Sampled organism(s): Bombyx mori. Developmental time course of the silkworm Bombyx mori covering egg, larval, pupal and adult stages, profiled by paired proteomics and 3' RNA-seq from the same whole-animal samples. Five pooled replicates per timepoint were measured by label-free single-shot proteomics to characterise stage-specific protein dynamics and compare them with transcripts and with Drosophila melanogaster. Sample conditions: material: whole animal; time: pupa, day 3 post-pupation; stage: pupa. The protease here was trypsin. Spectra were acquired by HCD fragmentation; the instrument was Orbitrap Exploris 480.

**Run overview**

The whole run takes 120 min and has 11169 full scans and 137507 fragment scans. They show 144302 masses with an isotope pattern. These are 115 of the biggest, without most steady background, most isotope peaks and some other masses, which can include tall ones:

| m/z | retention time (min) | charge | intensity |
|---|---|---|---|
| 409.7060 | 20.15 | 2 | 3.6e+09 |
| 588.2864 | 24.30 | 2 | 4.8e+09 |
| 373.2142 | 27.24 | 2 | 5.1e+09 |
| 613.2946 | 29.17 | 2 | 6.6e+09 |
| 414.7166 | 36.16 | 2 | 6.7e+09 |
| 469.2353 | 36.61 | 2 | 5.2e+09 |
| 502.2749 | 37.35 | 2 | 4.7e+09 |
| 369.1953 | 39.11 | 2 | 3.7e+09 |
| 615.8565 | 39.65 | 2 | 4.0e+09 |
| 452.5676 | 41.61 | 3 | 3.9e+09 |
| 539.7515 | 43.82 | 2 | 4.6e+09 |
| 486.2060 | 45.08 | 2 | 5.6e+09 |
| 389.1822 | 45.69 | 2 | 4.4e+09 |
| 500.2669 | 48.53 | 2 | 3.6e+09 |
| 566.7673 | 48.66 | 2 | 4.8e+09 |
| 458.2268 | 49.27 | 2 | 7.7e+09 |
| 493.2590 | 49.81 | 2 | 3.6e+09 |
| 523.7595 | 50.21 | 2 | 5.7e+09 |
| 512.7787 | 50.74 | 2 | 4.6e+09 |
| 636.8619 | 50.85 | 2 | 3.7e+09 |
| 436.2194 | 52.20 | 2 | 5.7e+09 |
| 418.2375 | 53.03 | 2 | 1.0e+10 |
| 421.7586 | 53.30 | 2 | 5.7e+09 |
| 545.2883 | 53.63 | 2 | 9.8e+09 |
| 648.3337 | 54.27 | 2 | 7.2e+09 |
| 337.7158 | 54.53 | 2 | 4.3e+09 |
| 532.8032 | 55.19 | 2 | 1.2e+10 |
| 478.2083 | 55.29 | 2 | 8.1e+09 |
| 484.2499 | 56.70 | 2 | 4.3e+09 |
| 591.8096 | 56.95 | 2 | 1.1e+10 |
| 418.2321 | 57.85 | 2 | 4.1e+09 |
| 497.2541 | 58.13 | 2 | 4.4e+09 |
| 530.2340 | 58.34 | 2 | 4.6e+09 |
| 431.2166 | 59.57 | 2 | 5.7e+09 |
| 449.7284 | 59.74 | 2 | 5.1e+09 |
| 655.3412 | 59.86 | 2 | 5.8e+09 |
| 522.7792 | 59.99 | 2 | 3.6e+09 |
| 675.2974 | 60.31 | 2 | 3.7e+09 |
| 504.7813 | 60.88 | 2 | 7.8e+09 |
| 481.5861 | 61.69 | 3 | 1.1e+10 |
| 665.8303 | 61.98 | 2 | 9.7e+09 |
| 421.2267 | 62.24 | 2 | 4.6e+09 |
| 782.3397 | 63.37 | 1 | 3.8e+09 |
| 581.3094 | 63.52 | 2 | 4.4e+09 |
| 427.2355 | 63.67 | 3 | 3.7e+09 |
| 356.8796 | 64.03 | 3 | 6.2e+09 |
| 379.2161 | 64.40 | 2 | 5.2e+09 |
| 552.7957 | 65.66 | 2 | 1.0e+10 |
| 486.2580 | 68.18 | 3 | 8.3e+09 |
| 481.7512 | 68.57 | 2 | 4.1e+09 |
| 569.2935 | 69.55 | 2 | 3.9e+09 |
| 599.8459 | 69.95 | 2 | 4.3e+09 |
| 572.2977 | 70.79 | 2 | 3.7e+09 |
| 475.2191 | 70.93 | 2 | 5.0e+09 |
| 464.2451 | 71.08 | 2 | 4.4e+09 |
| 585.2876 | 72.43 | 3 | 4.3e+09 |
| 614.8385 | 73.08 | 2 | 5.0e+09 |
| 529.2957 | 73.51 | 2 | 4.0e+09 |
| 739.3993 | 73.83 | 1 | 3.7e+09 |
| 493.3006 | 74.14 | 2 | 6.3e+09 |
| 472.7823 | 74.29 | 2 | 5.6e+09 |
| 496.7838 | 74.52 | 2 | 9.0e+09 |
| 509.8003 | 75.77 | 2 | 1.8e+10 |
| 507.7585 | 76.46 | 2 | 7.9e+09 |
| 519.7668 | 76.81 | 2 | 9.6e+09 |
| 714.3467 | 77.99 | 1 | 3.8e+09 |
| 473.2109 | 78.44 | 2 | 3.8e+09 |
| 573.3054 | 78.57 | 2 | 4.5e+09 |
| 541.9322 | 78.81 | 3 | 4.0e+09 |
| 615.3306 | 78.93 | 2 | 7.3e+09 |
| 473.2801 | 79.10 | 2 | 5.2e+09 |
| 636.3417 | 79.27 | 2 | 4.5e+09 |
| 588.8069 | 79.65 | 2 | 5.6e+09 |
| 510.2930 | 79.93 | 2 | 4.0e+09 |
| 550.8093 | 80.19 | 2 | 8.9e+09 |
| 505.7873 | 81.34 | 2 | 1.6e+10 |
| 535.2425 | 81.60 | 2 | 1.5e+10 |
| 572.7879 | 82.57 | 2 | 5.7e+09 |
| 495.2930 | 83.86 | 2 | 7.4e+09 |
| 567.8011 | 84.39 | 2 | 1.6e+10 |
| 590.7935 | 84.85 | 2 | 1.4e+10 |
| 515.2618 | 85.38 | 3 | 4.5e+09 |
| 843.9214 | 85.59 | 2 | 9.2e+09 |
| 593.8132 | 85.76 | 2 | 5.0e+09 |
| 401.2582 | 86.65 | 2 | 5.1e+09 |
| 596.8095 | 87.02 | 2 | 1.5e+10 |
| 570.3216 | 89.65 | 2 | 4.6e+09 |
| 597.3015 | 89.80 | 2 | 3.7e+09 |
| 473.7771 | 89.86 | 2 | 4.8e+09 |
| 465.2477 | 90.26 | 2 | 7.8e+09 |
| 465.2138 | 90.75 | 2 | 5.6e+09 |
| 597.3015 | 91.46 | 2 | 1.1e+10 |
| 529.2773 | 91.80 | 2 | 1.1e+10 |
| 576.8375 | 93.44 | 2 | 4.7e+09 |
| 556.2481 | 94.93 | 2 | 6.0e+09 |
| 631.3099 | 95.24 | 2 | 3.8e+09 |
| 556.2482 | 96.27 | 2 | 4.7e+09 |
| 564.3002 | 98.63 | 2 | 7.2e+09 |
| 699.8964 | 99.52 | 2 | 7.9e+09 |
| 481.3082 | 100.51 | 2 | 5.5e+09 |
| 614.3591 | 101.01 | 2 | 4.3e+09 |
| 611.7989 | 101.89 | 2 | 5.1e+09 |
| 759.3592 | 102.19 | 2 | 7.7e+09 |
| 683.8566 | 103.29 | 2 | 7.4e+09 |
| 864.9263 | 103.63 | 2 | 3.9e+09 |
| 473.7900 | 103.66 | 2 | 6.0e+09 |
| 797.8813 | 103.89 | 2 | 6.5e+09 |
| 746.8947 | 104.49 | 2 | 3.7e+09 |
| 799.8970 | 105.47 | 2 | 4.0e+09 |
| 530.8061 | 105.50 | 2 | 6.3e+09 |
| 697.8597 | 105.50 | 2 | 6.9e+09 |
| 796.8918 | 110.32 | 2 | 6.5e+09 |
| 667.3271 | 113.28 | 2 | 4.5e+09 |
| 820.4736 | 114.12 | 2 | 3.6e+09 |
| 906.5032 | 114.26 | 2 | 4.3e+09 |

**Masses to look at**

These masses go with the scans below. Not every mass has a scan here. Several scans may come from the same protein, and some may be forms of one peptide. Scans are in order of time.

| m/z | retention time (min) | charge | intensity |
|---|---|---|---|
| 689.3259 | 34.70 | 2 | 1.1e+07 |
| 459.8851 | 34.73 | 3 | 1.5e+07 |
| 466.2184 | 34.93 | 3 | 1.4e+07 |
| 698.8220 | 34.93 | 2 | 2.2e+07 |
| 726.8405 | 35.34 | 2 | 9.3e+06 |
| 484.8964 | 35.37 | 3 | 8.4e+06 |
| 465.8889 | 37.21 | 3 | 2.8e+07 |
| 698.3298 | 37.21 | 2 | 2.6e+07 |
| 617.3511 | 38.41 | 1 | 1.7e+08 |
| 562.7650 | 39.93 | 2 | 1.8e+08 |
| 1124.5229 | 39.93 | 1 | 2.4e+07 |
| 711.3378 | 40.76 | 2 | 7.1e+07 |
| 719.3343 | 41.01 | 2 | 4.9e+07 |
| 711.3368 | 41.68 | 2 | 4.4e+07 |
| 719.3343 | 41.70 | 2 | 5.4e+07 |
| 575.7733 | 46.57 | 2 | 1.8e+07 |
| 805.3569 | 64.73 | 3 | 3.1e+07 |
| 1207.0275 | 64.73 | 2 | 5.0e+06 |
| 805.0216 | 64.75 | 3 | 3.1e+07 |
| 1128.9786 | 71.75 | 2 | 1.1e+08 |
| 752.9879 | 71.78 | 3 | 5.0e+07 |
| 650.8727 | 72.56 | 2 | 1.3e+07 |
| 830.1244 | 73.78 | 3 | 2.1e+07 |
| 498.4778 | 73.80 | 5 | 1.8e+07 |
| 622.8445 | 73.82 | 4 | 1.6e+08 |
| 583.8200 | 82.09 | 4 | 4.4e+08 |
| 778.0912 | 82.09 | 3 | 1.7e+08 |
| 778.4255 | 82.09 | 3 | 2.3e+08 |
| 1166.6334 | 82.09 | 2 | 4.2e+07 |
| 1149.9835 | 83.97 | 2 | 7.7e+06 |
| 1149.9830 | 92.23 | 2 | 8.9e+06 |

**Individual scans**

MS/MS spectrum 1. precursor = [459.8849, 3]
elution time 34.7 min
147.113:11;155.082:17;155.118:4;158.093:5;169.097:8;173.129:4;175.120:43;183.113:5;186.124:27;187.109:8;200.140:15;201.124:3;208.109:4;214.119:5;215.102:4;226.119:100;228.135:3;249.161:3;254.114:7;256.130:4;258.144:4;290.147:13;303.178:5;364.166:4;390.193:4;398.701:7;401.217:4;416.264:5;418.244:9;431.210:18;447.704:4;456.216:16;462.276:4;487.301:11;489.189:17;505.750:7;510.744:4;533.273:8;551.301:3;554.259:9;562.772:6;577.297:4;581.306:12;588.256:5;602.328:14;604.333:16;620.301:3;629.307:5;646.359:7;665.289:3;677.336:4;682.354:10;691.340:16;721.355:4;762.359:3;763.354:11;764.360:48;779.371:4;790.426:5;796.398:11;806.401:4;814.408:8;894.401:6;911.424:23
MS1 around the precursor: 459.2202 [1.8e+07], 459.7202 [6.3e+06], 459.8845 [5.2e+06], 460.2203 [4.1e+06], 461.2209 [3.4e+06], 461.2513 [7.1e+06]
Putative IDs: {"D[Dehydrated]GVNVDNTYKDR": "85%", "something else": "15%"}
Protein: Hemolin (C4PAW6)
Fragment annotation: 158.093 y1-17, 175.120 y1, 186.124 internal-VN-28, 187.109 internal-VD-28, 214.119 internal-VN, 215.102 internal-VD, 226.119 a3, 254.114 b3, 290.147 y2, 390.193 y6-17^2+, 398.701 y6^2+, 401.217 y3-17, 418.244 y3, 447.704 y7-17^2+, 456.216 y7^2+, 505.750 y8^2+, 554.259 y9-17^2+, 562.772 y9^2+, 581.306 y4, 682.354 y5, 779.371 y6-17, 796.398 y6, 894.401 y7-17, 911.424 y7

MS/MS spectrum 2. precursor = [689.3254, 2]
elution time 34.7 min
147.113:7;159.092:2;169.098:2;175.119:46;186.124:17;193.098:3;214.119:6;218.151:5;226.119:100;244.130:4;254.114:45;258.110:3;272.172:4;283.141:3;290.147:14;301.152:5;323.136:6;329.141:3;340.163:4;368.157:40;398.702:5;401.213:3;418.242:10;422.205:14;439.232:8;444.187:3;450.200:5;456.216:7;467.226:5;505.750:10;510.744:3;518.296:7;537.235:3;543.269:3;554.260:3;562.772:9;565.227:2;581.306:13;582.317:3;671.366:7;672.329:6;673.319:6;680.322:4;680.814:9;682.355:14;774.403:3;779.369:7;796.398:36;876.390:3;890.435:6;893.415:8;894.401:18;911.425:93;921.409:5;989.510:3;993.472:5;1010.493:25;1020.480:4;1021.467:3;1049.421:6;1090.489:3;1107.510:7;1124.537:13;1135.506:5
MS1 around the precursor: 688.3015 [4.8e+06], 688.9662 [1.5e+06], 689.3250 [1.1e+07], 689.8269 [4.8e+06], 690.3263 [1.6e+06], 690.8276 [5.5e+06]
Same neutral mass as scan 1, in a different charge state and at about the same time. Shared peaks include scan 1's y4, y5, y6, y6^2+, y7, y7^2+, y8^2+ and y9^2+.
Putative IDs: {"D[Dehydrated]GVNVDNTYKDR": "85%", "something else": "15%"}
Protein: Hemolin (C4PAW6)
Fragment annotation: 175.119 y1, 186.124 internal-VN-28, 214.119 internal-VN, 226.119 a3, 244.130 internal-KD, 254.114 b3, 290.147 y2, 340.163 a4, 368.157 b4, 398.702 y6^2+, 401.213 y3-17, 418.242 y3, 439.232 a5, 450.200 b5-17, 456.216 y7^2+, 467.226 b5, 505.750 y8^2+, 554.260 y9-17^2+, 562.772 y9^2+, 565.227 b6-17, 581.306 y4, 680.322 precursor-18^2+, 680.814 precursor-17^2+, 682.355 y5, 779.369 y6-17, 796.398 y6, 893.415 y7-18, 894.401 y7-17, 911.425 y7, 993.472 y8-17, 1010.493 y8, 1107.510 y9-17, 1124.537 y9

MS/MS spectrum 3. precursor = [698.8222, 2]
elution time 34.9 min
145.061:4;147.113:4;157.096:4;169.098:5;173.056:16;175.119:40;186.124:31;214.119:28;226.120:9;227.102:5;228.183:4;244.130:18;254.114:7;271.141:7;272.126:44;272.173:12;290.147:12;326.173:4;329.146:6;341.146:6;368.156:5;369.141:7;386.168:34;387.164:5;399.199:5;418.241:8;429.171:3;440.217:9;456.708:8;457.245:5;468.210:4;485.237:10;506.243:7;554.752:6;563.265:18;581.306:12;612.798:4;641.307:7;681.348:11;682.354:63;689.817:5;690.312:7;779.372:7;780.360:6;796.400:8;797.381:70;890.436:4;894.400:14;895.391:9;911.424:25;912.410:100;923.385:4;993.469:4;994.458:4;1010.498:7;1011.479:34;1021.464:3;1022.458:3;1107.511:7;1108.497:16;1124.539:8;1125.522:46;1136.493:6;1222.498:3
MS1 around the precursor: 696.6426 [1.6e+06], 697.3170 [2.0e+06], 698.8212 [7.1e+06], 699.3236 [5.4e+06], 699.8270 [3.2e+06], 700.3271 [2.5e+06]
Relative to scan 2, the neutral mass is about 18.99 Da heavier. Shared peaks include that scan's y1, y2, y3, y4 and y5.
Putative IDs: {"DGVNVDN[Deamidated]TYKDR": "99%"}
Protein: Hemolin (C4PAW6)
Fragment annotation: 145.061 a2, 157.096 internal-GV, 173.056 b2, 175.119 y1, 186.124 internal-VN-28, 214.119 internal-VN, 244.130 a3, 254.114 b3-18, 271.141 internal-GVN, 272.126 b3, 290.147 y2, 329.146 internal-NVD, 368.156 b4-18, 369.141 b4-17, 386.168 b4, 399.199 y6^2+, 418.241 y3, 456.708 y7^2+, 457.245 a5, 468.210 b5-17, 485.237 b5, 506.243 y8^2+, 554.752 y9-17^2+, 563.265 y9^2+, 581.306 y4, 612.798 y10^2+, 641.307 y11^2+, 682.354 y5, 689.817 precursor-18^2+, 690.312 precursor-17^2+, 779.372 y6-18, 780.360 y6-17, 797.381 y6, 894.400 y7-18, 912.410 y7, 993.469 y8-18, 994.458 y8-17, 1011.479 y8, 1108.497 y9-17, 1125.522 y9

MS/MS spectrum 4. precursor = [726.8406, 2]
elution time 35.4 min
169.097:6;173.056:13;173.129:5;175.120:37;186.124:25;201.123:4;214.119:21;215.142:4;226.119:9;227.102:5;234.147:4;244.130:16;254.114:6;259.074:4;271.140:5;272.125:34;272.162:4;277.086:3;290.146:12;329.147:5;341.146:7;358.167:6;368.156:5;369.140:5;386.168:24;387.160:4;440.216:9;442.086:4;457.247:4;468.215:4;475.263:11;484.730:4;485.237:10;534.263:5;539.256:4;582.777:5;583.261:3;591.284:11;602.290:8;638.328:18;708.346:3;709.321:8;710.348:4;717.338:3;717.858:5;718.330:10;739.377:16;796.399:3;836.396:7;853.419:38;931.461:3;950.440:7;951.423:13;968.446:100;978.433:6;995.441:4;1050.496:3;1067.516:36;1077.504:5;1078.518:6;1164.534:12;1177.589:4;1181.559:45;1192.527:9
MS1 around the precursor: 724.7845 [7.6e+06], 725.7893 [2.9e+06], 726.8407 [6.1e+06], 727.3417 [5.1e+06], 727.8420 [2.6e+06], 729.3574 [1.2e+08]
Relative to scan 3, the neutral mass is about 56.04 Da heavier. Recurring here: that scan's b2, b3, b4, b5, y1 and y2. Moved by the same mass, divided by the ion's charge: scan 3's y6 to 853.419, y7 to 968.446, y7^2+ to 484.730, y8 to 1067.516, y8^2+ to 534.263.
Putative IDs: {"DGVNVDNTYK[Carbamidomethyl]DR": "90%"}
Protein: Hemolin (C4PAW6)
Fragment annotation: 173.056 b2, 175.120 y1, 186.124 internal-VN-28, 214.119 internal-VN, 244.130 a3, 254.114 b3-18, 271.140 internal-GVN, 272.125 b3, 290.146 y2, 329.147 internal-NVD, 368.156 b4-18, 369.140 b4-17, 386.168 b4, 468.215 b5-17, 475.263 y3, 484.730 y7^2+, 485.237 b5, 534.263 y8^2+, 591.284 y9^2+, 638.328 y4, 718.330 precursor-17^2+, 739.377 y5, 836.396 y6-17, 853.419 y6, 950.440 y7-18, 951.423 y7-17, 968.446 y7, 1050.496 y8-17, 1067.516 y8, 1164.534 y9-17, 1181.559 y9

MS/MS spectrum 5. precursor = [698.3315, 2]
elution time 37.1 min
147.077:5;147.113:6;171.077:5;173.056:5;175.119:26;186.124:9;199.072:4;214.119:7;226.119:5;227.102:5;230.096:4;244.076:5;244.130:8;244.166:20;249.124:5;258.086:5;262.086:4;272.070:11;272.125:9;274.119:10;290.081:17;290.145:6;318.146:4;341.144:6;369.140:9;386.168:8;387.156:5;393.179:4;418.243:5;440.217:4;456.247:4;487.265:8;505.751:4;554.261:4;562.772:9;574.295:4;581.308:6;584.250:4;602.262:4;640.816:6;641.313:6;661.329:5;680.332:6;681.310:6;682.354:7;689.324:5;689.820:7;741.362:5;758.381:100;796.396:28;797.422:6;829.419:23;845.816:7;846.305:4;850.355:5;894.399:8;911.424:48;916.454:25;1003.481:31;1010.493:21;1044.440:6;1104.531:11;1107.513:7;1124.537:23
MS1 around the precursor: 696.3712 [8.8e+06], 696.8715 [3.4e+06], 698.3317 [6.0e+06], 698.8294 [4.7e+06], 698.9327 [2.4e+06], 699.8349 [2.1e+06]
Compared with scan 4, the neutral mass is about 57.02 Da lighter. The peaks in common include scan 4's b2, b3, b4, y1 and y2. Shifted by that mass: that scan's y3 to 418.243, y4 to 581.308, y5 to 682.354, y6 to 796.396, y7 to 911.424.
Putative IDs: {"DGVNVDNTYKDR": "99%"}
Protein: Hemolin (C4PAW6)
Fragment annotation: 173.056 b2, 175.119 y1, 244.130 a3, 272.125 b3, 290.145 y2, 369.140 b4-17, 386.168 b4, 418.243 y3, 505.751 y8^2+, 554.261 y9-17^2+, 562.772 y9^2+, 581.308 y4, 640.816 y11^2+, 641.313 y11^2+ isotope, 682.354 y5, 689.324 precursor-18^2+, 689.820 precursor-17^2+, 796.396 y6, 894.399 y7-17, 911.424 y7, 1010.493 y8, 1107.513 y9-17, 1124.537 y9

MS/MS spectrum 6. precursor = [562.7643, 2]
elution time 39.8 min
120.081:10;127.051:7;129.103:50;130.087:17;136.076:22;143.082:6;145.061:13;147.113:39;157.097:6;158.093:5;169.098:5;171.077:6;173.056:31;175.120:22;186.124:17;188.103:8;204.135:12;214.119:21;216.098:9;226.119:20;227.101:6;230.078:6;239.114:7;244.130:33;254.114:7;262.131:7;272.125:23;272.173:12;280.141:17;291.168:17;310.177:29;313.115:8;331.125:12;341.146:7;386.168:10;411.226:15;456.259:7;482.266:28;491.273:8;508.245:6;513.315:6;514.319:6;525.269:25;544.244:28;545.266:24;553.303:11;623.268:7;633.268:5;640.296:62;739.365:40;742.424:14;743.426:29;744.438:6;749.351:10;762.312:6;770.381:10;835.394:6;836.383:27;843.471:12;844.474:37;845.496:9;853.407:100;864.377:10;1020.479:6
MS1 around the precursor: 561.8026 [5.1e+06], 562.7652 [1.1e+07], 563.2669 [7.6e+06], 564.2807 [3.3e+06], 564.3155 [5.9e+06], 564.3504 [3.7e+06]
Against scan 5, the neutral mass is about 271.13 Da lighter. Recurring here: that scan's b2, b3 and b4. Moved by the same mass: scan 5's y3 to 147.113 (y1 here), y4 to 310.177 (y2 here), y5 to 411.226 (y3 here), y6 to 525.269 (y4 here), y7 to 640.296 (y5 here).
Putative IDs: {"DGVNVDNTYK": "99%"}
Protein: Hemolin (C4PAW6)
Fragment annotation: 129.103 y1-18, 130.087 y1-17, 136.076 imm(Y), 145.061 a2, 147.113 y1, 157.097 internal-GV, 173.056 b2, 186.124 internal-VN-28, 188.103 internal-NT-28, 214.119 internal-VN, 216.098 internal-NT, 230.078 internal-DN, 244.130 a3, 254.114 b3-18, 272.125 b3, 310.177 y2, 313.115 internal-DNT-18, 331.125 internal-DNT, 386.168 b4, 411.226 y3, 508.245 y4-17, 525.269 y4, 623.268 y5-17, 640.296 y5, 739.365 y6, 835.394 y7-18, 836.383 y7-17, 853.407 y7

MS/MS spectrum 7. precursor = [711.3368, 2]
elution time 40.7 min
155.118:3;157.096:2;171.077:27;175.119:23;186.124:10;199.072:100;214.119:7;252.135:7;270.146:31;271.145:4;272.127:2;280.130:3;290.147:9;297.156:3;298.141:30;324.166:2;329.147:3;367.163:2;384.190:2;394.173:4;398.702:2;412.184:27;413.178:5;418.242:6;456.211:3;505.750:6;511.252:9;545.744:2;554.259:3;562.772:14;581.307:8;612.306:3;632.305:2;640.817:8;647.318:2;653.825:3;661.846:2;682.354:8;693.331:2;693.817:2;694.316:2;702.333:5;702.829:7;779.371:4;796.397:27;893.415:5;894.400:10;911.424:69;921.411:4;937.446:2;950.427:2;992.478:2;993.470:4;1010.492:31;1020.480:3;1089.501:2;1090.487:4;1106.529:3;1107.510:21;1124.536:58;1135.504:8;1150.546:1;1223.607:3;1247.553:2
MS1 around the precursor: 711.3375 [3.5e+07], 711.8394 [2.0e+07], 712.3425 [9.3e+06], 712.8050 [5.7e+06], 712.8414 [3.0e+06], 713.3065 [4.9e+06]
Compared with scan 5, the neutral mass is about 26.01 Da heavier. Recurring here: scan 5's y5, y6, y7, y8, y8^2+, y9, y9^2+ and y11^2+. Moved by the same mass: that scan's b2 to 199.072, b3 to 298.141, b4 to 412.184.
Putative IDs: {"[Delta:H(2)C(2)]-DGVNVDNTYKDR": "85%", "something else": "15%"}
Protein: Hemolin (C4PAW6)
Fragment annotation: 157.096 internal-GV, 171.077 a2, 175.119 y1, 186.124 internal-VN-28, 199.072 b2, 214.119 internal-VN, 270.146 a3, 280.130 b3-18, 290.147 y2, 298.141 b3, 329.147 internal-NVD, 384.190 a4, 394.173 b4-18, 398.702 y6^2+, 412.184 b4, 418.242 y3, 456.211 y7^2+, 505.750 y8^2+, 511.252 b5, 554.259 y9-17^2+, 562.772 y9^2+, 581.307 y4, 612.306 y10^2+, 632.305 y11-17^2+, 640.817 y11^2+, 682.354 y5, 702.333 precursor-18^2+, 702.829 precursor-17^2+, 779.371 y6-17, 796.397 y6, 893.415 y7-18, 894.400 y7-17, 911.424 y7, 992.478 y8-18, 993.470 y8-17, 1010.492 y8, 1106.529 y9-18, 1107.510 y9-17, 1124.536 y9, 1223.607 y10, 1247.553 b11

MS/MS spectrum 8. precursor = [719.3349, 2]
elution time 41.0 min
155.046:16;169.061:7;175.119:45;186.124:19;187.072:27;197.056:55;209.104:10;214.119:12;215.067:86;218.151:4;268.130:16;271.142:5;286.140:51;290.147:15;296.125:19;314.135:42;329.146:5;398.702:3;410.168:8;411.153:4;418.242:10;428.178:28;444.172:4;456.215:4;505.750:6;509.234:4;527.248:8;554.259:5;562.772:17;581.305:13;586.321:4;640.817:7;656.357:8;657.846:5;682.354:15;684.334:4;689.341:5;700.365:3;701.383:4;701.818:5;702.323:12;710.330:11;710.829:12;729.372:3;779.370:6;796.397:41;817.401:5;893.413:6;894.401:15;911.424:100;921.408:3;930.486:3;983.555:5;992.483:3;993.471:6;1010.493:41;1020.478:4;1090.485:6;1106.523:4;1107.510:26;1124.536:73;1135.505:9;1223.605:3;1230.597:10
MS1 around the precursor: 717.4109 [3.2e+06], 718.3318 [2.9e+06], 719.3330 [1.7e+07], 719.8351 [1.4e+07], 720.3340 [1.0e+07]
Compared with scan 5, the neutral mass is about 42.01 Da heavier. Shared peaks include scan 5's y5, y6, y7, y8, y8^2+, y9, y9^2+ and y11^2+. Moved by the same mass: scan 5's b2 to 215.067, b3 to 314.135, b4 to 428.178.
Putative IDs: {"[Acetyl]-DGVNVDNTYKDR": "80%", "something else": "20%"}
Protein: Hemolin (C4PAW6), if the peptide is right
Fragment annotation: 175.119 y1, 186.124 internal-VN-28, 187.072 a2, 197.056 b2-18, 214.119 internal-VN, 215.067 b2, 271.142 internal-GVN, 286.140 a3, 290.147 y2, 296.125 b3-18, 314.135 b3, 329.146 internal-NVD, 398.702 y6^2+, 410.168 b4-18, 411.153 b4-17, 418.242 y3, 428.178 b4, 456.215 y7^2+, 505.750 y8^2+, 509.234 b5-18, 527.248 b5, 554.259 y9-17^2+, 562.772 y9^2+, 581.305 y4, 640.817 y11^2+, 682.354 y5, 710.330 precursor-18^2+, 710.829 precursor-17^2+, 779.370 y6-17, 796.397 y6, 893.413 y7-18, 894.401 y7-17, 911.424 y7, 992.483 y8-18, 993.471 y8-17, 1010.493 y8, 1106.523 y9-18, 1107.510 y9-17, 1124.536 y9, 1223.605 y10

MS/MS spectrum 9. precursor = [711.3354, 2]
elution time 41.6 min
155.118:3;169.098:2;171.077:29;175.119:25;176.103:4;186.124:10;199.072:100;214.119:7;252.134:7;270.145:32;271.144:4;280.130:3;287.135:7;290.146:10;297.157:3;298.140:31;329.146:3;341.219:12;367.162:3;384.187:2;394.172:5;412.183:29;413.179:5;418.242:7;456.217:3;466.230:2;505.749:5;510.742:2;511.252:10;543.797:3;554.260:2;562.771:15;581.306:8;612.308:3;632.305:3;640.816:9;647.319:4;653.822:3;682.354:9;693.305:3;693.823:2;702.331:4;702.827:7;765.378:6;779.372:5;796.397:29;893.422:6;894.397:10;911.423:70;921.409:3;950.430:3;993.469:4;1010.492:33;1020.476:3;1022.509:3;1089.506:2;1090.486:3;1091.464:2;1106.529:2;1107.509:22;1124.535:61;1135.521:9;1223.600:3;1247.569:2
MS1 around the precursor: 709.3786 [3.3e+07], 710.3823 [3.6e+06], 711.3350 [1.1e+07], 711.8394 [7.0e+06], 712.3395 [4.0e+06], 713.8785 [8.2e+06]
Same precursor as scan 7. Recurring here: scan 7's y7^2+, y8, y8^2+, y9, y9^2+, y10, y10^2+ and y11^2+.
Putative IDs: {"[Delta:H(2)C(2)]-DGVNVDNTYKDR": "90%"}
Protein: Hemolin (C4PAW6)
Fragment annotation: 171.077 a2, 175.119 y1, 186.124 internal-VN-28, 199.072 b2, 214.119 internal-VN, 270.145 a3, 280.130 b3-18, 290.146 y2, 298.140 b3, 329.146 internal-NVD, 384.187 a4, 394.172 b4-18, 412.183 b4, 418.242 y3, 456.217 y7^2+, 505.749 y8^2+, 511.252 b5, 554.260 y9-17^2+, 562.771 y9^2+, 581.306 y4, 612.308 y10^2+, 632.305 y11-17^2+, 640.816 y11^2+, 682.354 y5, 702.331 precursor-18^2+, 702.827 precursor-17^2+, 779.372 y6-17, 796.397 y6, 894.397 y7-17, 911.423 y7, 993.469 y8-17, 1010.492 y8, 1106.529 y9-18, 1107.509 y9-17, 1124.535 y9, 1223.600 y10

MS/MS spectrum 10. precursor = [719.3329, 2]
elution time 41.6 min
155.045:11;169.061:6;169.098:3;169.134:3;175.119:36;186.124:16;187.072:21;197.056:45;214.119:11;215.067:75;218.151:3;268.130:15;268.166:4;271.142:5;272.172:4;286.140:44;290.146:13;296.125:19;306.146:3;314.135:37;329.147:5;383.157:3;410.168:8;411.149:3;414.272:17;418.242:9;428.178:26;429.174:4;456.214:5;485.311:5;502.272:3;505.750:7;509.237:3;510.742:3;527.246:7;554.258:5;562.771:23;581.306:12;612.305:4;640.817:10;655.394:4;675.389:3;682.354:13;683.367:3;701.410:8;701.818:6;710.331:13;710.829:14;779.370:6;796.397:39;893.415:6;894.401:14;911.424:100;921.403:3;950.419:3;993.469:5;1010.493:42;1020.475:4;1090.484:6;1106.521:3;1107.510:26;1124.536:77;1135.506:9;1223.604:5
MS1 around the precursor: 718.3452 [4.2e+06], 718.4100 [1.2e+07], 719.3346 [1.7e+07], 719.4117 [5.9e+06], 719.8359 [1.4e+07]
Relative to scan 5, this peptide measures about 42.00 Da heavier. Recurring here: that scan's y5, y6, y7, y8, y8^2+, y9, y9^2+ and y11^2+. Shifted by that mass: that scan's b3 to 314.135, b4 to 428.178.
Putative IDs: {"[Acetyl]-DGVNVDNTYKDR": "75%", "something else": "25%"}
Protein: Hemolin (C4PAW6), if the peptide is right
Fragment annotation: 175.119 y1, 186.124 internal-VN-28, 187.072 a2, 197.056 b2-18, 214.119 internal-VN, 215.067 b2, 271.142 internal-GVN, 286.140 a3, 290.146 y2, 296.125 b3-18, 314.135 b3, 329.147 internal-NVD, 410.168 b4-18, 411.149 b4-17, 418.242 y3, 428.178 b4, 456.214 y7^2+, 505.750 y8^2+, 509.237 b5-18, 527.246 b5, 554.258 y9-17^2+, 562.771 y9^2+, 581.306 y4, 612.305 y10^2+, 640.817 y11^2+, 682.354 y5, 710.331 precursor-18^2+, 710.829 precursor-17^2+, 779.370 y6-17, 796.397 y6, 893.415 y7-18, 894.401 y7-17, 911.424 y7, 993.469 y8-17, 1010.493 y8, 1106.521 y9-18, 1107.510 y9-17, 1124.536 y9, 1223.604 y10

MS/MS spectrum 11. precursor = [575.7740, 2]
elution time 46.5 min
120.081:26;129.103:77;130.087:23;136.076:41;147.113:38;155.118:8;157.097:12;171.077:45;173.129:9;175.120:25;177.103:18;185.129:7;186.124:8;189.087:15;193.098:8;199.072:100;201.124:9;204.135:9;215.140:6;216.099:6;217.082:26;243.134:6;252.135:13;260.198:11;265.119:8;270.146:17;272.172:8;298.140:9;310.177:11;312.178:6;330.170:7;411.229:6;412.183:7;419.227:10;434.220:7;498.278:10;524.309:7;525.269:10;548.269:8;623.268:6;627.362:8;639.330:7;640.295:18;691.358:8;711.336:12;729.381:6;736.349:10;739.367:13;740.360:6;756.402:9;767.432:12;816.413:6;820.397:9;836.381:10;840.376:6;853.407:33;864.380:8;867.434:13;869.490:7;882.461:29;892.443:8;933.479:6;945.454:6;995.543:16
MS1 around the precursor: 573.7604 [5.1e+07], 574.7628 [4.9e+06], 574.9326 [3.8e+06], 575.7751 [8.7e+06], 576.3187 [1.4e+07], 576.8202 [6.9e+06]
Compared with scan 6, the neutral mass is about 26.02 Da heavier. The peaks in common include scan 6's y1, y2, y3, y4, y5, y6 and y7. Shifted by that mass: that scan's b2 to 199.072, b3 to 298.140, b4 to 412.183.
Putative IDs: {"[Delta:H(2)C(2)]-DGVNVDNTYK": "85%", "something else": "15%"}
Protein: Hemolin (C4PAW6)
Fragment annotation: 129.103 y1-18, 130.087 y1-17, 136.076 imm(Y), 147.113 y1, 157.097 internal-GV, 171.077 a2, 199.072 b2, 216.099 internal-NT, 265.119 internal-TY, 270.146 a3, 298.140 b3, 310.177 y2, 411.229 y3, 412.183 b4, 525.269 y4, 623.268 y5-17, 640.295 y5, 739.367 y6, 836.381 y7-17, 853.407 y7

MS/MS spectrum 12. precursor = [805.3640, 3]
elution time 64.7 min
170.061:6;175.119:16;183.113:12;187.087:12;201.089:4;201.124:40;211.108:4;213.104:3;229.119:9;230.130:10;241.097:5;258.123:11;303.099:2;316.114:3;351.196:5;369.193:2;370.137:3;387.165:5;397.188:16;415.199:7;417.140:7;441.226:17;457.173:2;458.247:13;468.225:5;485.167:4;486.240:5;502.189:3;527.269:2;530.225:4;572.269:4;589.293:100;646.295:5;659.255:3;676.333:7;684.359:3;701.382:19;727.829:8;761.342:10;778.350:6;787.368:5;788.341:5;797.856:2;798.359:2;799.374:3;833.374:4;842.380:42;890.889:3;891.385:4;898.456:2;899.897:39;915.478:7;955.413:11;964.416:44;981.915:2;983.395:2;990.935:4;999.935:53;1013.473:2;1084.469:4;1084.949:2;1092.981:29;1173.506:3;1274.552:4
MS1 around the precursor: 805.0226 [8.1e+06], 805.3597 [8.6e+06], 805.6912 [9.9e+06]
Putative IDs: {"EVWAEDAGTYTC[Carbamidomethyl]DVDNQAGRR as its M+1 isotope": "90%"}
Protein: Hemolin (C4PAW6)
Fragment annotation: 175.119 y1, 201.089 internal-AE, 201.124 a2, 211.108 b2-18, 229.119 b2, 230.130 internal-WA-28, 258.123 internal-WA, 316.114 internal-AED, 351.196 y6^2+, 387.165 internal-WAE, 397.188 b3-18, 415.199 b3, 458.247 y8^2+, 468.225 b4-18, 486.240 b4, 646.295 y11^2+, 684.359 y6-17, 701.382 y6, 727.829 y12^2+, 778.350 y13^2+, 797.856 y14-18^2+, 798.359 y14-18^2+ isotope, 833.374 y15-18^2+, 842.380 y15^2+, 890.889 y16-18^2+, 891.385 y16-17^2+, 898.456 y8-17, 899.897 y16^2+, 915.478 y8, 955.413 y17-18^2+, 964.416 y17^2+, 990.935 y18-18^2+, 999.935 y18^2+, 1013.473 y9-17, 1084.469 y19-17^2+, 1092.981 y19^2+, 1173.506 y10-17, 1274.552 y11-17

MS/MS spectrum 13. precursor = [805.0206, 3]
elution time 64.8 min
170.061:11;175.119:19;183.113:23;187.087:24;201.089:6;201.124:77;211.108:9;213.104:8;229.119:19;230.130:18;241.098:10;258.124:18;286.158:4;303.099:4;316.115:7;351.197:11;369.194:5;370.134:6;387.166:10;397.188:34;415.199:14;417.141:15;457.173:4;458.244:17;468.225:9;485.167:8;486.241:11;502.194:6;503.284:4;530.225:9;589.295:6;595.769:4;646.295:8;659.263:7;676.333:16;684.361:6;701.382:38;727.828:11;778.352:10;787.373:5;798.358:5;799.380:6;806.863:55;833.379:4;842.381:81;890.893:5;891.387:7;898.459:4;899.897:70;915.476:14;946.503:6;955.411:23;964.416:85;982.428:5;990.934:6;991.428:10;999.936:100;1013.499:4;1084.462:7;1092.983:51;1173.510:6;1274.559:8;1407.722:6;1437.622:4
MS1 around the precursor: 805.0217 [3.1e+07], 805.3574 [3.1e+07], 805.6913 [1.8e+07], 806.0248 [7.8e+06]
Putative IDs: {"EVWAEDAGTYTC[Carbamidomethyl]DVDNQAGRR": "99%"}
Protein: Hemolin (C4PAW6)
Fragment annotation: 175.119 y1, 201.089 internal-AE, 201.124 a2, 211.108 b2-18, 229.119 b2, 230.130 internal-WA-28, 258.124 internal-WA, 286.158 internal-VW, 316.115 internal-AED, 351.197 y6^2+, 387.166 internal-WAE, 397.188 b3-18, 415.199 b3, 458.244 y8^2+, 468.225 b4-18, 486.241 b4, 502.194 internal-WAED, 595.769 y10^2+, 646.295 y11^2+, 684.361 y6-17, 701.382 y6, 727.828 y12^2+, 778.352 y13^2+, 799.380 y7-17, 806.863 y14^2+, 833.379 y15-18^2+, 842.381 y15^2+, 890.893 y16-18^2+, 891.387 y16-17^2+, 898.459 y8-17, 899.897 y16^2+, 915.476 y8, 955.411 y17-18^2+, 964.416 y17^2+, 990.934 y18-18^2+, 991.428 y18-17^2+, 999.936 y18^2+, 1084.462 y19-17^2+, 1092.983 y19^2+, 1173.510 y10-17, 1274.559 y11-17, 1437.622 y12-17

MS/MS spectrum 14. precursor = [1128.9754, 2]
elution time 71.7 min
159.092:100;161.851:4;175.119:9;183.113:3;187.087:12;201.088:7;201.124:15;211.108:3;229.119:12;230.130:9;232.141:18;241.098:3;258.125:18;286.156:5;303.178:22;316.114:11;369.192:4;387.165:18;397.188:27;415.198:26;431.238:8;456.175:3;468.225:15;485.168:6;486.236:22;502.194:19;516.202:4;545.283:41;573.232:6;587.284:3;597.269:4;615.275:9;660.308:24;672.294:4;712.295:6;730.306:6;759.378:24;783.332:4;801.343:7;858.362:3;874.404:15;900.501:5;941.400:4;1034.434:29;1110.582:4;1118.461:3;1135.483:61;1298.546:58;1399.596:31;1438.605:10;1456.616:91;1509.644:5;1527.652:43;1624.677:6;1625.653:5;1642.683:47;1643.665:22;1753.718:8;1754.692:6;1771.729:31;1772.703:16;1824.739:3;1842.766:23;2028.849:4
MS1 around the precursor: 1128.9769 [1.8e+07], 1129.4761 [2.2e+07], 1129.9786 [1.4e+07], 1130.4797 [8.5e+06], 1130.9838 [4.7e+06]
Against scan 13, this peptide measures about 156.10 Da lighter. Recurring here: scan 13's b2, b3, b4 and y1. Moved by the same mass: scan 13's y6 to 545.283 (y5 here), y8 to 759.378 (y7 here).
Putative IDs: {"EVWAEDAGTYTC[Carbamidomethyl]DVDNQAGR": "99%"}
Protein: Hemolin (C4PAW6)
Fragment annotation: 159.092 imm(W), 175.119 y1, 201.088 internal-AE, 201.124 a2, 211.108 b2-18, 229.119 b2, 230.130 internal-WA-28, 232.141 y2, 258.125 internal-WA, 286.156 internal-VW, 303.178 y3, 316.114 internal-AED, 387.165 internal-WAE, 397.188 b3-18, 415.198 b3, 431.238 y4, 468.225 b4-18, 486.236 b4, 502.194 internal-WAED, 545.283 y5, 587.284 a5, 597.269 b5-18, 615.275 b5, 660.308 y6, 712.295 b6-18, 730.306 b6, 759.378 y7, 783.332 b7-18, 801.343 b7, 858.362 b8, 874.404 y8, 941.400 b9-18, 1034.434 y9, 1118.461 y10-17, 1135.483 y10, 1298.546 y11, 1399.596 y12, 1438.605 y13-18, 1456.616 y13, 1509.644 y14-18, 1527.652 y14, 1624.677 y15-18, 1625.653 y15-17, 1642.683 y15, 1753.718 y16-18, 1754.692 y16-17, 1771.729 y16, 1824.739 y17-18, 1842.766 y17, 2028.849 y18

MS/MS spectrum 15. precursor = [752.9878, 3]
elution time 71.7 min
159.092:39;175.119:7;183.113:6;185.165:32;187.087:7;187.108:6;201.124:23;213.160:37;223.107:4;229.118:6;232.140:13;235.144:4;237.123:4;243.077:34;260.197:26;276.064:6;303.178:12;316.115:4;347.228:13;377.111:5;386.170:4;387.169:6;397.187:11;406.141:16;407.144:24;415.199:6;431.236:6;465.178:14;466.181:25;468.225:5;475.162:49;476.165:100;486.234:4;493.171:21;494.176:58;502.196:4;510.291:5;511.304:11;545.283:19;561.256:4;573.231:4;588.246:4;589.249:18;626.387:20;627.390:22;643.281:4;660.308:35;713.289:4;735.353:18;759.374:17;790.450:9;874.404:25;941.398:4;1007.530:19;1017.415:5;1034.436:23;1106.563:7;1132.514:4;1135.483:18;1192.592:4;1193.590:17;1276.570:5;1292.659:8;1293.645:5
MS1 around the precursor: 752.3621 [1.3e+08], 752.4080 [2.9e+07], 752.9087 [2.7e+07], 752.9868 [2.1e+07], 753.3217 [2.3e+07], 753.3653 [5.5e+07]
Same neutral mass as scan 14, at another charge and at about the same time. Recurring here: scan 14's y3, y4, y5, y6, y7, y8, y9 and y10.
Putative IDs: {"EVWAEDAGTYTC[Carbamidomethyl]DVDNQAGR": "99%"}
Protein: Hemolin (C4PAW6)
Fragment annotation: 159.092 imm(W), 175.119 y1, 201.124 a2, 229.118 b2, 232.140 y2, 303.178 y3, 316.115 internal-AED, 377.111 internal-TC[Carbamidomethyl]D, 387.169 internal-WAE, 397.187 b3-18, 415.199 b3, 431.236 y4, 468.225 b4-18, 486.234 b4, 502.196 internal-WAED, 545.283 y5, 643.281 y6-17, 660.308 y6, 759.374 y7, 874.404 y8, 941.398 b9-18, 1017.415 y9-17, 1034.436 y9, 1135.483 y10

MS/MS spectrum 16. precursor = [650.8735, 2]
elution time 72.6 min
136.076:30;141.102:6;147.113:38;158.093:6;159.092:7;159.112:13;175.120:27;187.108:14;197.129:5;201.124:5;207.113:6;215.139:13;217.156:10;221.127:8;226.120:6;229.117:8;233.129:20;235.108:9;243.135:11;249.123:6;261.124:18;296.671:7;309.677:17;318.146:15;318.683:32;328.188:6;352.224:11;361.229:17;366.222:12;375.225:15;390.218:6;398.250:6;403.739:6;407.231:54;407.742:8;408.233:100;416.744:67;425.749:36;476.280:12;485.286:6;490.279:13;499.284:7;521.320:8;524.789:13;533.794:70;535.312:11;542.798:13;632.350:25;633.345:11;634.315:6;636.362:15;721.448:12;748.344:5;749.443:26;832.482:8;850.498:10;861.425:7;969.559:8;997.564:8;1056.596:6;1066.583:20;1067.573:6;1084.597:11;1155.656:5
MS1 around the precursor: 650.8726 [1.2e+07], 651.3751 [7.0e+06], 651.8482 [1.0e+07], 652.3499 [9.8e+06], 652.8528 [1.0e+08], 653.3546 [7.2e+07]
Putative IDs: {"RLQHTITFSVV": "99%"}
Protein: Hemolin (C4PAW6)
Fragment annotation: 159.112 internal-SV-28, 187.108 internal-SV, 197.129 internal-TI-18, 207.113 internal-FS-28, 215.139 internal-TI, 217.156 y2, 221.127 internal-TF-28, 235.108 internal-FS, 249.123 internal-TF, 309.677 b5-18^2+, 318.683 b5^2+, 366.222 b6-18^2+, 375.225 b6^2+, 398.250 b3, 416.744 b7-18^2+, 425.749 b7^2+, 490.279 b8-18^2+, 499.284 b8^2+, 533.794 b9-18^2+, 535.312 b4, 542.798 b9^2+, 636.362 b5, 721.448 a6, 749.443 b6, 832.482 b7-18, 850.498 b7, 969.559 a8, 997.564 b8, 1056.596 a9, 1066.583 b9-18, 1067.573 b9-17, 1084.597 b9

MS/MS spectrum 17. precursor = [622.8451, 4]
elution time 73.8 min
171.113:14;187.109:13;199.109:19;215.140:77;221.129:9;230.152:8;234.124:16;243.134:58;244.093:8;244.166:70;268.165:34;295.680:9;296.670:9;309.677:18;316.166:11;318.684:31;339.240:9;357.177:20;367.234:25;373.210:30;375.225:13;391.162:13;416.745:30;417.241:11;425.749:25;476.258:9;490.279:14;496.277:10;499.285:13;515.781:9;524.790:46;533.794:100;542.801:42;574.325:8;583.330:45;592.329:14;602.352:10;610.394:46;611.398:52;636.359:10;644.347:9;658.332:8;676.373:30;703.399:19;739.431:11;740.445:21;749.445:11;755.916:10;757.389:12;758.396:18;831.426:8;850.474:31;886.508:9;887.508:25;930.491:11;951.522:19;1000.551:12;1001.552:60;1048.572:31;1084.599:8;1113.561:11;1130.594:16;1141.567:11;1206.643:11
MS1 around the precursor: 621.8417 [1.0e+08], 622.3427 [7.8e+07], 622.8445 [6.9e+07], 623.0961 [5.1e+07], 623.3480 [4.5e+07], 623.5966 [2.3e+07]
Relative to scan 16, this peptide measures about 1187.62 Da heavier. The peaks in common include that scan's b5, b5^2+, b6, b6^2+, b7^2+, b8^2+, b9 and b9^2+.
Putative IDs: {"RLQHTITFSVVSAPTFTTKPEK": "99%"}
Protein: Hemolin (C4PAW6)
Fragment annotation: 171.113 internal-PT-28, 187.109 y3^2+, 199.109 internal-PT, 215.140 internal-TI, 230.152 internal-TK, 309.677 b5-18^2+, 318.684 b5^2+, 373.210 y3, 375.225 b6^2+, 416.745 b7-18^2+, 417.241 b7-17^2+, 425.749 b7^2+, 476.258 y8^2+, 490.279 b8-18^2+, 499.285 b8^2+, 515.781 y9-18^2+, 524.790 y9^2+, 533.794 b9-18^2+, 542.801 b9^2+, 583.330 b10-18^2+, 592.329 b10^2+, 602.352 y5, 636.359 b5, 644.347 y12-18^2+, 676.373 b12-18^2+, 703.399 y6, 749.445 b6, 951.522 y8, 1048.572 y9, 1084.599 b9, 1206.643 y11
Further peaks fit a co-eluting peptide: IENFEPVAVPK, charge 2, m/z 621.84; its peaks: 243.134 b2, 244.166 y2, 357.177 b3, 610.394 y6, 886.508 y8, 1000.551 y9

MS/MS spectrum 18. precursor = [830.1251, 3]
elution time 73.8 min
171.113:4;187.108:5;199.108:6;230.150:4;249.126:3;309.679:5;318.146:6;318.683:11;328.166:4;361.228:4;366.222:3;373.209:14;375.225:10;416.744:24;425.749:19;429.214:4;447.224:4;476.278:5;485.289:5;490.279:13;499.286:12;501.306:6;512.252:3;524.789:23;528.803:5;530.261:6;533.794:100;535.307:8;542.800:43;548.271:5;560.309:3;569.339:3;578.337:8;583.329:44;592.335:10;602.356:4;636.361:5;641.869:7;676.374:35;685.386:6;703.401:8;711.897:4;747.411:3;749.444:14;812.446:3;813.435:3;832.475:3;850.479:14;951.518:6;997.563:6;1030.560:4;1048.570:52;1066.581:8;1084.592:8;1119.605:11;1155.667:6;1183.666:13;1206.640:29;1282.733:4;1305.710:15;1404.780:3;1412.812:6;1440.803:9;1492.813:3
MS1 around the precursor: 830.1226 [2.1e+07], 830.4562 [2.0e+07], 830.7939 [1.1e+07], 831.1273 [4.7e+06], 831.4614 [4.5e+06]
The same neutral mass as scan 17, in a different charge state and at about the same time. Recurring here: scan 17's y3, y3^2+, y5, y6, y8, y9, y9^2+ and y11.
Putative IDs: {"RLQHTITFSVVSAPTFTTKPEK": "99%"}
Protein: Hemolin (C4PAW6)
Fragment annotation: 171.113 internal-PT-28, 187.108 y3^2+, 199.108 internal-PT, 230.150 internal-TK, 249.126 internal-TF, 309.679 b5-18^2+, 318.683 b5^2+, 366.222 b6-18^2+, 373.209 y3, 375.225 b6^2+, 416.744 b7-18^2+, 425.749 b7^2+, 447.224 internal-PTFT, 490.279 b8-18^2+, 499.286 b8^2+, 501.306 y4, 524.789 y9^2+, 533.794 b9-18^2+, 535.307 b4, 542.800 b9^2+, 548.271 internal-PTFTT, 560.309 y10^2+, 583.329 b10-18^2+, 592.335 b10^2+, 602.356 y5, 636.361 b5, 641.869 b11^2+, 676.374 b12-18^2+, 685.386 b12^2+, 703.401 y6, 711.897 b13-18^2+, 749.444 b6, 832.475 b7-18, 951.518 y8, 997.563 b8, 1030.560 y9-18, 1048.570 y9, 1066.581 b9-18, 1084.592 b9, 1119.605 y10, 1155.667 a10, 1183.666 b10, 1206.640 y11, 1282.733 b11, 1305.710 y12, 1404.780 y13, 1412.812 a13, 1440.803 b13

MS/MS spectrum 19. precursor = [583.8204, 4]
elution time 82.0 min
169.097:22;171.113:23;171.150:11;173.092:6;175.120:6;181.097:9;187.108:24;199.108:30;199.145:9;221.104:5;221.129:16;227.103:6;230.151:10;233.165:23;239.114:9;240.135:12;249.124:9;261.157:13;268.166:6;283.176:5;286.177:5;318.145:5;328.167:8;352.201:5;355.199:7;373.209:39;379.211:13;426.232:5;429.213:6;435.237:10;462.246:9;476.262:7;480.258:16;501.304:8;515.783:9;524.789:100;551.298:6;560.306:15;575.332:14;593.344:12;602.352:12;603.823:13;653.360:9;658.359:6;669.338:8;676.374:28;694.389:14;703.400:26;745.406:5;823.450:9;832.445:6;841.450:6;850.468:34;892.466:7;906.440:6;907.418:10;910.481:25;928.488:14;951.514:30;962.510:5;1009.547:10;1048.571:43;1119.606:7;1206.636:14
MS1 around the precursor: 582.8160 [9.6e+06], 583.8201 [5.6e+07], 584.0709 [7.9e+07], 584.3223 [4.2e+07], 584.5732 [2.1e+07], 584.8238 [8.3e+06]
Against scan 17, this peptide measures about 156.10 Da lighter. Shared peaks include scan 17's y3^2+, y5, y6, y8, y8^2+, y9, y9^2+ and y11. Shifted by that mass: that scan's b5 to 480.258 (b4 here), b6 to 593.344 (b5 here), b9 to 928.488 (b8 here).
Putative IDs: {"LQHTITFSVVSAPTFTTKPEK": "99%"}
Protein: Hemolin (C4PAW6)
Fragment annotation: 169.097 internal-AP, 171.113 internal-PT-28, 171.150 internal-VV-28, 181.097 internal-PT-18, 187.108 y3^2+, 199.108 internal-PT, 199.145 internal-VV, 221.104 internal-HT-18, 221.129 internal-TF-28, 227.103 internal-PE, 230.151 internal-TK, 239.114 internal-HT, 249.124 internal-TF, 268.166 internal-SVV-18, 286.177 internal-SVV, 352.201 y6^2+, 355.199 y3-18, 373.209 y3, 379.211 b3, 462.246 b4-18, 476.262 y8^2+, 480.258 b4, 501.304 y4, 515.783 y9-18^2+, 524.789 y9^2+, 551.298 y10-18^2+, 560.306 y10^2+, 575.332 b5-18, 593.344 b5, 602.352 y5, 603.823 y11^2+, 653.360 y12^2+, 676.374 b6-18, 694.389 b6, 703.400 y6, 823.450 b7-18, 841.450 b7, 850.468 y7, 910.481 b8-18, 928.488 b8, 951.514 y8, 1009.547 b9-18, 1048.571 y9, 1119.606 y10, 1206.636 y11

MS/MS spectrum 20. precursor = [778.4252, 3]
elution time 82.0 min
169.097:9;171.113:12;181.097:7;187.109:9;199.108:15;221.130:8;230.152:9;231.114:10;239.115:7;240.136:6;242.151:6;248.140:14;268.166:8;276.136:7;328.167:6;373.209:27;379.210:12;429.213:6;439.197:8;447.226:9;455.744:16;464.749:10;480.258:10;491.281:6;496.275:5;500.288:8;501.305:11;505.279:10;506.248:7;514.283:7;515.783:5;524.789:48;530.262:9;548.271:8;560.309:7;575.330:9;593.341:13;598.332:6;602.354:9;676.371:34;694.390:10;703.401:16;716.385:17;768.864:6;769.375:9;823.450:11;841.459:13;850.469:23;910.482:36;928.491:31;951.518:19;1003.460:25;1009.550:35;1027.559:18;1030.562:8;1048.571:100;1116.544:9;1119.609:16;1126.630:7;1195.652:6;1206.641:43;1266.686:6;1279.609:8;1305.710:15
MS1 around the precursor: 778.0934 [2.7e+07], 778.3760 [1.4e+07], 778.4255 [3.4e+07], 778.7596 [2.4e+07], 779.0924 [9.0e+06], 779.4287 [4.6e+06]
Putative IDs: {"LQHTITFSVVSAPTFTTKPEK as its M+1 isotope": "99%"}
Protein: Hemolin (C4PAW6)
Fragment annotation: 169.097 internal-AP, 171.113 internal-PT-28, 181.097 internal-PT-18, 187.109 y3^2+, 199.108 internal-PT, 230.152 internal-TK, 239.115 internal-HT, 242.151 b2, 373.209 y3, 379.210 b3, 447.226 internal-PTFT, 455.744 b8-18^2+, 464.749 b8^2+, 480.258 b4, 501.305 y4, 505.279 b9-18^2+, 514.283 b9^2+, 515.783 y9-18^2+, 524.789 y9^2+, 548.271 internal-PTFTT, 560.309 y10^2+, 575.330 b5-18, 593.341 b5, 598.332 b11-18^2+, 602.354 y5, 676.371 internal-PTFTTK, 694.390 b6, 703.401 y6, 823.450 b7-18, 841.459 b7, 850.469 y7, 910.482 b8-18, 928.491 b8, 951.518 y8, 1009.550 b9-18, 1027.559 b9, 1030.562 y9-18, 1048.571 y9, 1119.609 y10, 1126.630 b10, 1195.652 b11-18, 1206.641 y11, 1266.686 b12-18, 1305.710 y12

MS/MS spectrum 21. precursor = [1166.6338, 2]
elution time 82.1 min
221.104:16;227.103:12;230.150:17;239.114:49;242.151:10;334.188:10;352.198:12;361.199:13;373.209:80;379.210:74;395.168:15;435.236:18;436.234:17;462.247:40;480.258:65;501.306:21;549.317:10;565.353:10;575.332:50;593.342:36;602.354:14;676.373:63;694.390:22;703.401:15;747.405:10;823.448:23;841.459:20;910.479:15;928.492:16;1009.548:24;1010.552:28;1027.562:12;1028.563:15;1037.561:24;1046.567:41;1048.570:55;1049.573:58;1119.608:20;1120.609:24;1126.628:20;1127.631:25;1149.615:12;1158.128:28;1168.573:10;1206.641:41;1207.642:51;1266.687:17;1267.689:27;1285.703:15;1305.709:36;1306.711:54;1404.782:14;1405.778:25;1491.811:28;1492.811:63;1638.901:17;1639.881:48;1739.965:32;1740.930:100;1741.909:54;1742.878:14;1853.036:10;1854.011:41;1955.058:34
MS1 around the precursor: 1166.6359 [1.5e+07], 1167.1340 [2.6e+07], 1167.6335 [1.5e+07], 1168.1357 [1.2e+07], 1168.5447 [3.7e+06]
The same neutral mass as scan 19, in a different charge state and at about the same time. The peaks in common include that scan's b8, y3, y4, y5, y6, y9, y10 and y11.
Putative IDs: {"LQHTITFSVVSAPTFTTKPEK": "99%"}
Protein: Hemolin (C4PAW6)
Fragment annotation: 221.104 internal-HT-18, 227.103 internal-PE, 230.150 internal-TK, 239.114 internal-HT, 242.151 b2, 334.188 internal-HTI-18, 352.198 internal-HTI, 361.199 b3-18, 373.209 y3, 379.210 b3, 462.247 b4-18, 480.258 b4, 501.306 y4, 575.332 b5-18, 593.342 b5, 602.354 y5, 676.373 internal-PTFTTK, 694.390 b6, 703.401 y6, 823.448 b7-18, 841.459 b7, 910.479 b8-18, 928.492 b8, 1009.548 b9-18, 1010.552 b9-18 isotope, 1027.562 b9, 1028.563 b9 isotope, 1048.570 y9, 1049.573 y9 isotope, 1119.608 y10, 1120.609 y10 isotope, 1126.628 b10, 1127.631 b10 isotope, 1158.128 precursor-17^2+, 1206.641 y11, 1207.642 y11 isotope, 1266.687 b12-18, 1305.709 y12, 1306.711 y12 isotope, 1404.782 y13, 1491.811 y14

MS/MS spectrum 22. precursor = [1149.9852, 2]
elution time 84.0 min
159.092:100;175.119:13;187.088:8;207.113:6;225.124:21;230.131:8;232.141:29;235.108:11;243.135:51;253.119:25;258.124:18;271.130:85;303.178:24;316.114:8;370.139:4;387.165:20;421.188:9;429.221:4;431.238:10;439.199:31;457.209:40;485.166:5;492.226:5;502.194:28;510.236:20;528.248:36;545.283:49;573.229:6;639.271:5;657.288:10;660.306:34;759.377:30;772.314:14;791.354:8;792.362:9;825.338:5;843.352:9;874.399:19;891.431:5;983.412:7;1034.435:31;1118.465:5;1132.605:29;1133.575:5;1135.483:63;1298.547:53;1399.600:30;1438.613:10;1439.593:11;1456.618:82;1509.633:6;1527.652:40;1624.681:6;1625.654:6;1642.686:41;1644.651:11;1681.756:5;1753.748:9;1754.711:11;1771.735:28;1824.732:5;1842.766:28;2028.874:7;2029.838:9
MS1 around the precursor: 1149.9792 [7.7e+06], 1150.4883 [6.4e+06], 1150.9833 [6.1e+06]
Compared with scan 15, the neutral mass is about 42.01 Da heavier. Shared peaks include that scan's y3, y4, y5, y6, y7, y8, y9 and y10. Moved by the same mass: that scan's b2 to 271.130, b3 to 457.209, b4 to 528.248.
Putative IDs: {"[Acetyl]-EVWAEDAGTYTC[Carbamidomethyl]DVDNQAGR": "75%", "something else": "25%"}
Protein: Hemolin (C4PAW6), if the peptide is right
Fragment annotation: 159.092 imm(W), 175.119 y1, 230.131 internal-WA-28, 232.141 y2, 243.135 a2, 253.119 b2-18, 258.124 internal-WA, 271.130 b2, 303.178 y3, 316.114 internal-AED, 387.165 internal-WAE, 429.221 a3, 431.238 y4, 439.199 b3-18, 457.209 b3, 502.194 internal-WAED, 510.236 b4-18, 528.248 b4, 545.283 y5, 639.271 b5-18, 657.288 b5, 660.306 y6, 759.377 y7, 772.314 b6, 825.338 b7-18, 843.352 b7, 874.399 y8, 983.412 b9-18, 1034.435 y9, 1118.465 y10-17, 1135.483 y10, 1298.547 y11, 1399.600 y12, 1438.613 y13-18, 1439.593 y13-17, 1456.618 y13, 1509.633 y14-18, 1527.652 y14, 1624.681 y15-18, 1625.654 y15-17, 1642.686 y15, 1754.711 b15, 1771.735 y16, 1824.732 y17-18, 1842.766 y17

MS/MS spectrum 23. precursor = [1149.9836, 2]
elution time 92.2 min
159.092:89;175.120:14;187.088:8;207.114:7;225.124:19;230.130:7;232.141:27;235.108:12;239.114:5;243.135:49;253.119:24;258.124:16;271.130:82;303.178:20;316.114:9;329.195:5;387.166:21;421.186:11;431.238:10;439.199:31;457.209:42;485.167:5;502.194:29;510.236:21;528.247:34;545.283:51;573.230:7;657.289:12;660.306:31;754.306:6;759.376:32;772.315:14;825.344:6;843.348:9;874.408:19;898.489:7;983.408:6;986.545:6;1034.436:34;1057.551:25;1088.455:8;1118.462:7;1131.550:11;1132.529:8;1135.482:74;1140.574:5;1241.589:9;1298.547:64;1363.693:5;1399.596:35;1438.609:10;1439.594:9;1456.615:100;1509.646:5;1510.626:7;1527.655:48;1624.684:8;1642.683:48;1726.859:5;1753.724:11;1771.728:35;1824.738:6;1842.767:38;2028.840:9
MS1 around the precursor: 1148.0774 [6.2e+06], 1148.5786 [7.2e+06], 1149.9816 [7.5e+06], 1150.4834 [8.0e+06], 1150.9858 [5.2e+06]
Compared with scan 15, this peptide measures about 42.01 Da heavier. Recurring here: scan 15's y3, y4, y5, y6, y7, y8, y9 and y10. Shifted by that mass: that scan's b2 to 271.130, b3 to 457.209, b4 to 528.247.
Putative IDs: {"[Acetyl]-EVWAEDAGTYTC[Carbamidomethyl]DVDNQAGR": "80%", "something else": "20%"}
Protein: Hemolin (C4PAW6), if the peptide is right
Fragment annotation: 159.092 imm(W), 175.120 y1, 230.130 internal-WA-28, 232.141 y2, 243.135 a2, 253.119 b2-18, 258.124 internal-WA, 271.130 b2, 303.178 y3, 316.114 internal-AED, 387.166 internal-WAE, 431.238 y4, 439.199 b3-18, 457.209 b3, 502.194 internal-WAED, 510.236 b4-18, 528.247 b4, 545.283 y5, 657.289 b5, 660.306 y6, 754.306 b6-18, 759.376 y7, 772.315 b6, 825.344 b7-18, 843.348 b7, 874.408 y8, 983.408 b9-18, 1034.436 y9, 1118.462 y10-17, 1135.482 y10, 1298.547 y11, 1399.596 y12, 1438.609 y13-18, 1439.594 y13-17, 1456.615 y13, 1509.646 y14-18, 1510.626 y14-17, 1527.655 y14, 1624.684 y15-18, 1642.683 y15, 1753.724 y16-18, 1771.728 y16, 1824.738 y17-18, 1842.767 y17, 2028.840 y18

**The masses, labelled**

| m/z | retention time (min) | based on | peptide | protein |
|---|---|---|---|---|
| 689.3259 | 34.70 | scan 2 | D[Dehydrated]GVNVDNTYKDR | Hemolin (C4PAW6) |
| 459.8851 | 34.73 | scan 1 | D[Dehydrated]GVNVDNTYKDR | Hemolin (C4PAW6) |
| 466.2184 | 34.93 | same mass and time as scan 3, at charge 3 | DGVNVDN[Deamidated]TYKDR | Hemolin (C4PAW6) |
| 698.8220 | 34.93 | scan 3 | DGVNVDN[Deamidated]TYKDR | Hemolin (C4PAW6) |
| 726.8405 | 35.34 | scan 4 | DGVNVDNTYK[Carbamidomethyl]DR | Hemolin (C4PAW6) |
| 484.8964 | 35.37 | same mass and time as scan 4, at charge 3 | DGVNVDNTYK[Carbamidomethyl]DR | Hemolin (C4PAW6) |
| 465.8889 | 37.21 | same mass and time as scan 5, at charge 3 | DGVNVDNTYKDR | Hemolin (C4PAW6) |
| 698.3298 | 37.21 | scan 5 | DGVNVDNTYKDR | Hemolin (C4PAW6) |
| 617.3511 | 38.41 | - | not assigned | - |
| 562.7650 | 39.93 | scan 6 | DGVNVDNTYK | Hemolin (C4PAW6) |
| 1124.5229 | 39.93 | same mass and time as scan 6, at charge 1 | DGVNVDNTYK | Hemolin (C4PAW6) |
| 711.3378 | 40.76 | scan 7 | [Delta:H(2)C(2)]-DGVNVDNTYKDR | Hemolin (C4PAW6) |
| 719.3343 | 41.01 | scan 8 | [Acetyl]-DGVNVDNTYKDR (uncertain) | Hemolin (C4PAW6), if the peptide is right |
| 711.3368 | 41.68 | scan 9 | [Delta:H(2)C(2)]-DGVNVDNTYKDR | Hemolin (C4PAW6) |
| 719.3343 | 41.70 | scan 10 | [Acetyl]-DGVNVDNTYKDR (uncertain) | Hemolin (C4PAW6), if the peptide is right |
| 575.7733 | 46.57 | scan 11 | [Delta:H(2)C(2)]-DGVNVDNTYK | Hemolin (C4PAW6) |
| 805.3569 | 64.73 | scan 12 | EVWAEDAGTYTC[Carbamidomethyl]DVDNQAGRR as its M+1 isotope | Hemolin (C4PAW6) |
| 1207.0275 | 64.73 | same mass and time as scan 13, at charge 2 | EVWAEDAGTYTC[Carbamidomethyl]DVDNQAGRR | Hemolin (C4PAW6) |
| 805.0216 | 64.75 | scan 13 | EVWAEDAGTYTC[Carbamidomethyl]DVDNQAGRR | Hemolin (C4PAW6) |
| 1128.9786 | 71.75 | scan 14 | EVWAEDAGTYTC[Carbamidomethyl]DVDNQAGR | Hemolin (C4PAW6) |
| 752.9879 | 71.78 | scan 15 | EVWAEDAGTYTC[Carbamidomethyl]DVDNQAGR | Hemolin (C4PAW6) |
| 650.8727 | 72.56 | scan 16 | RLQHTITFSVV | Hemolin (C4PAW6) |
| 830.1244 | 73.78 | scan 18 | RLQHTITFSVVSAPTFTTKPEK | Hemolin (C4PAW6) |
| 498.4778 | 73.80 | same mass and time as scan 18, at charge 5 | RLQHTITFSVVSAPTFTTKPEK | Hemolin (C4PAW6) |
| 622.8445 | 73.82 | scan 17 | RLQHTITFSVVSAPTFTTKPEK | Hemolin (C4PAW6) |
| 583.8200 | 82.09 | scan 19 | LQHTITFSVVSAPTFTTKPEK | Hemolin (C4PAW6) |
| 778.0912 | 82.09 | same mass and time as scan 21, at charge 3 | LQHTITFSVVSAPTFTTKPEK | Hemolin (C4PAW6) |
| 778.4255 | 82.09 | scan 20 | LQHTITFSVVSAPTFTTKPEK as its M+1 isotope | Hemolin (C4PAW6) |
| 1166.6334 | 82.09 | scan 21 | LQHTITFSVVSAPTFTTKPEK | Hemolin (C4PAW6) |
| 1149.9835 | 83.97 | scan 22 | [Acetyl]-EVWAEDAGTYTC[Carbamidomethyl]DVDNQAGR (uncertain) | Hemolin (C4PAW6), if the peptide is right |
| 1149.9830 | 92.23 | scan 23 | [Acetyl]-EVWAEDAGTYTC[Carbamidomethyl]DVDNQAGR (uncertain) | Hemolin (C4PAW6), if the peptide is right |

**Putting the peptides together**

- Scans 1, 2, 3, 4, 5, 6, 7, 9, 11, 12, 13, 14, 15, 16, 17, 18, 19, 20 and 21: 7 peptides of Hemolin (C4PAW6). These scans cover residues 267-278 and 294-335 of its 410 residues. Scans 8, 10, 22 and 23 may belong here too.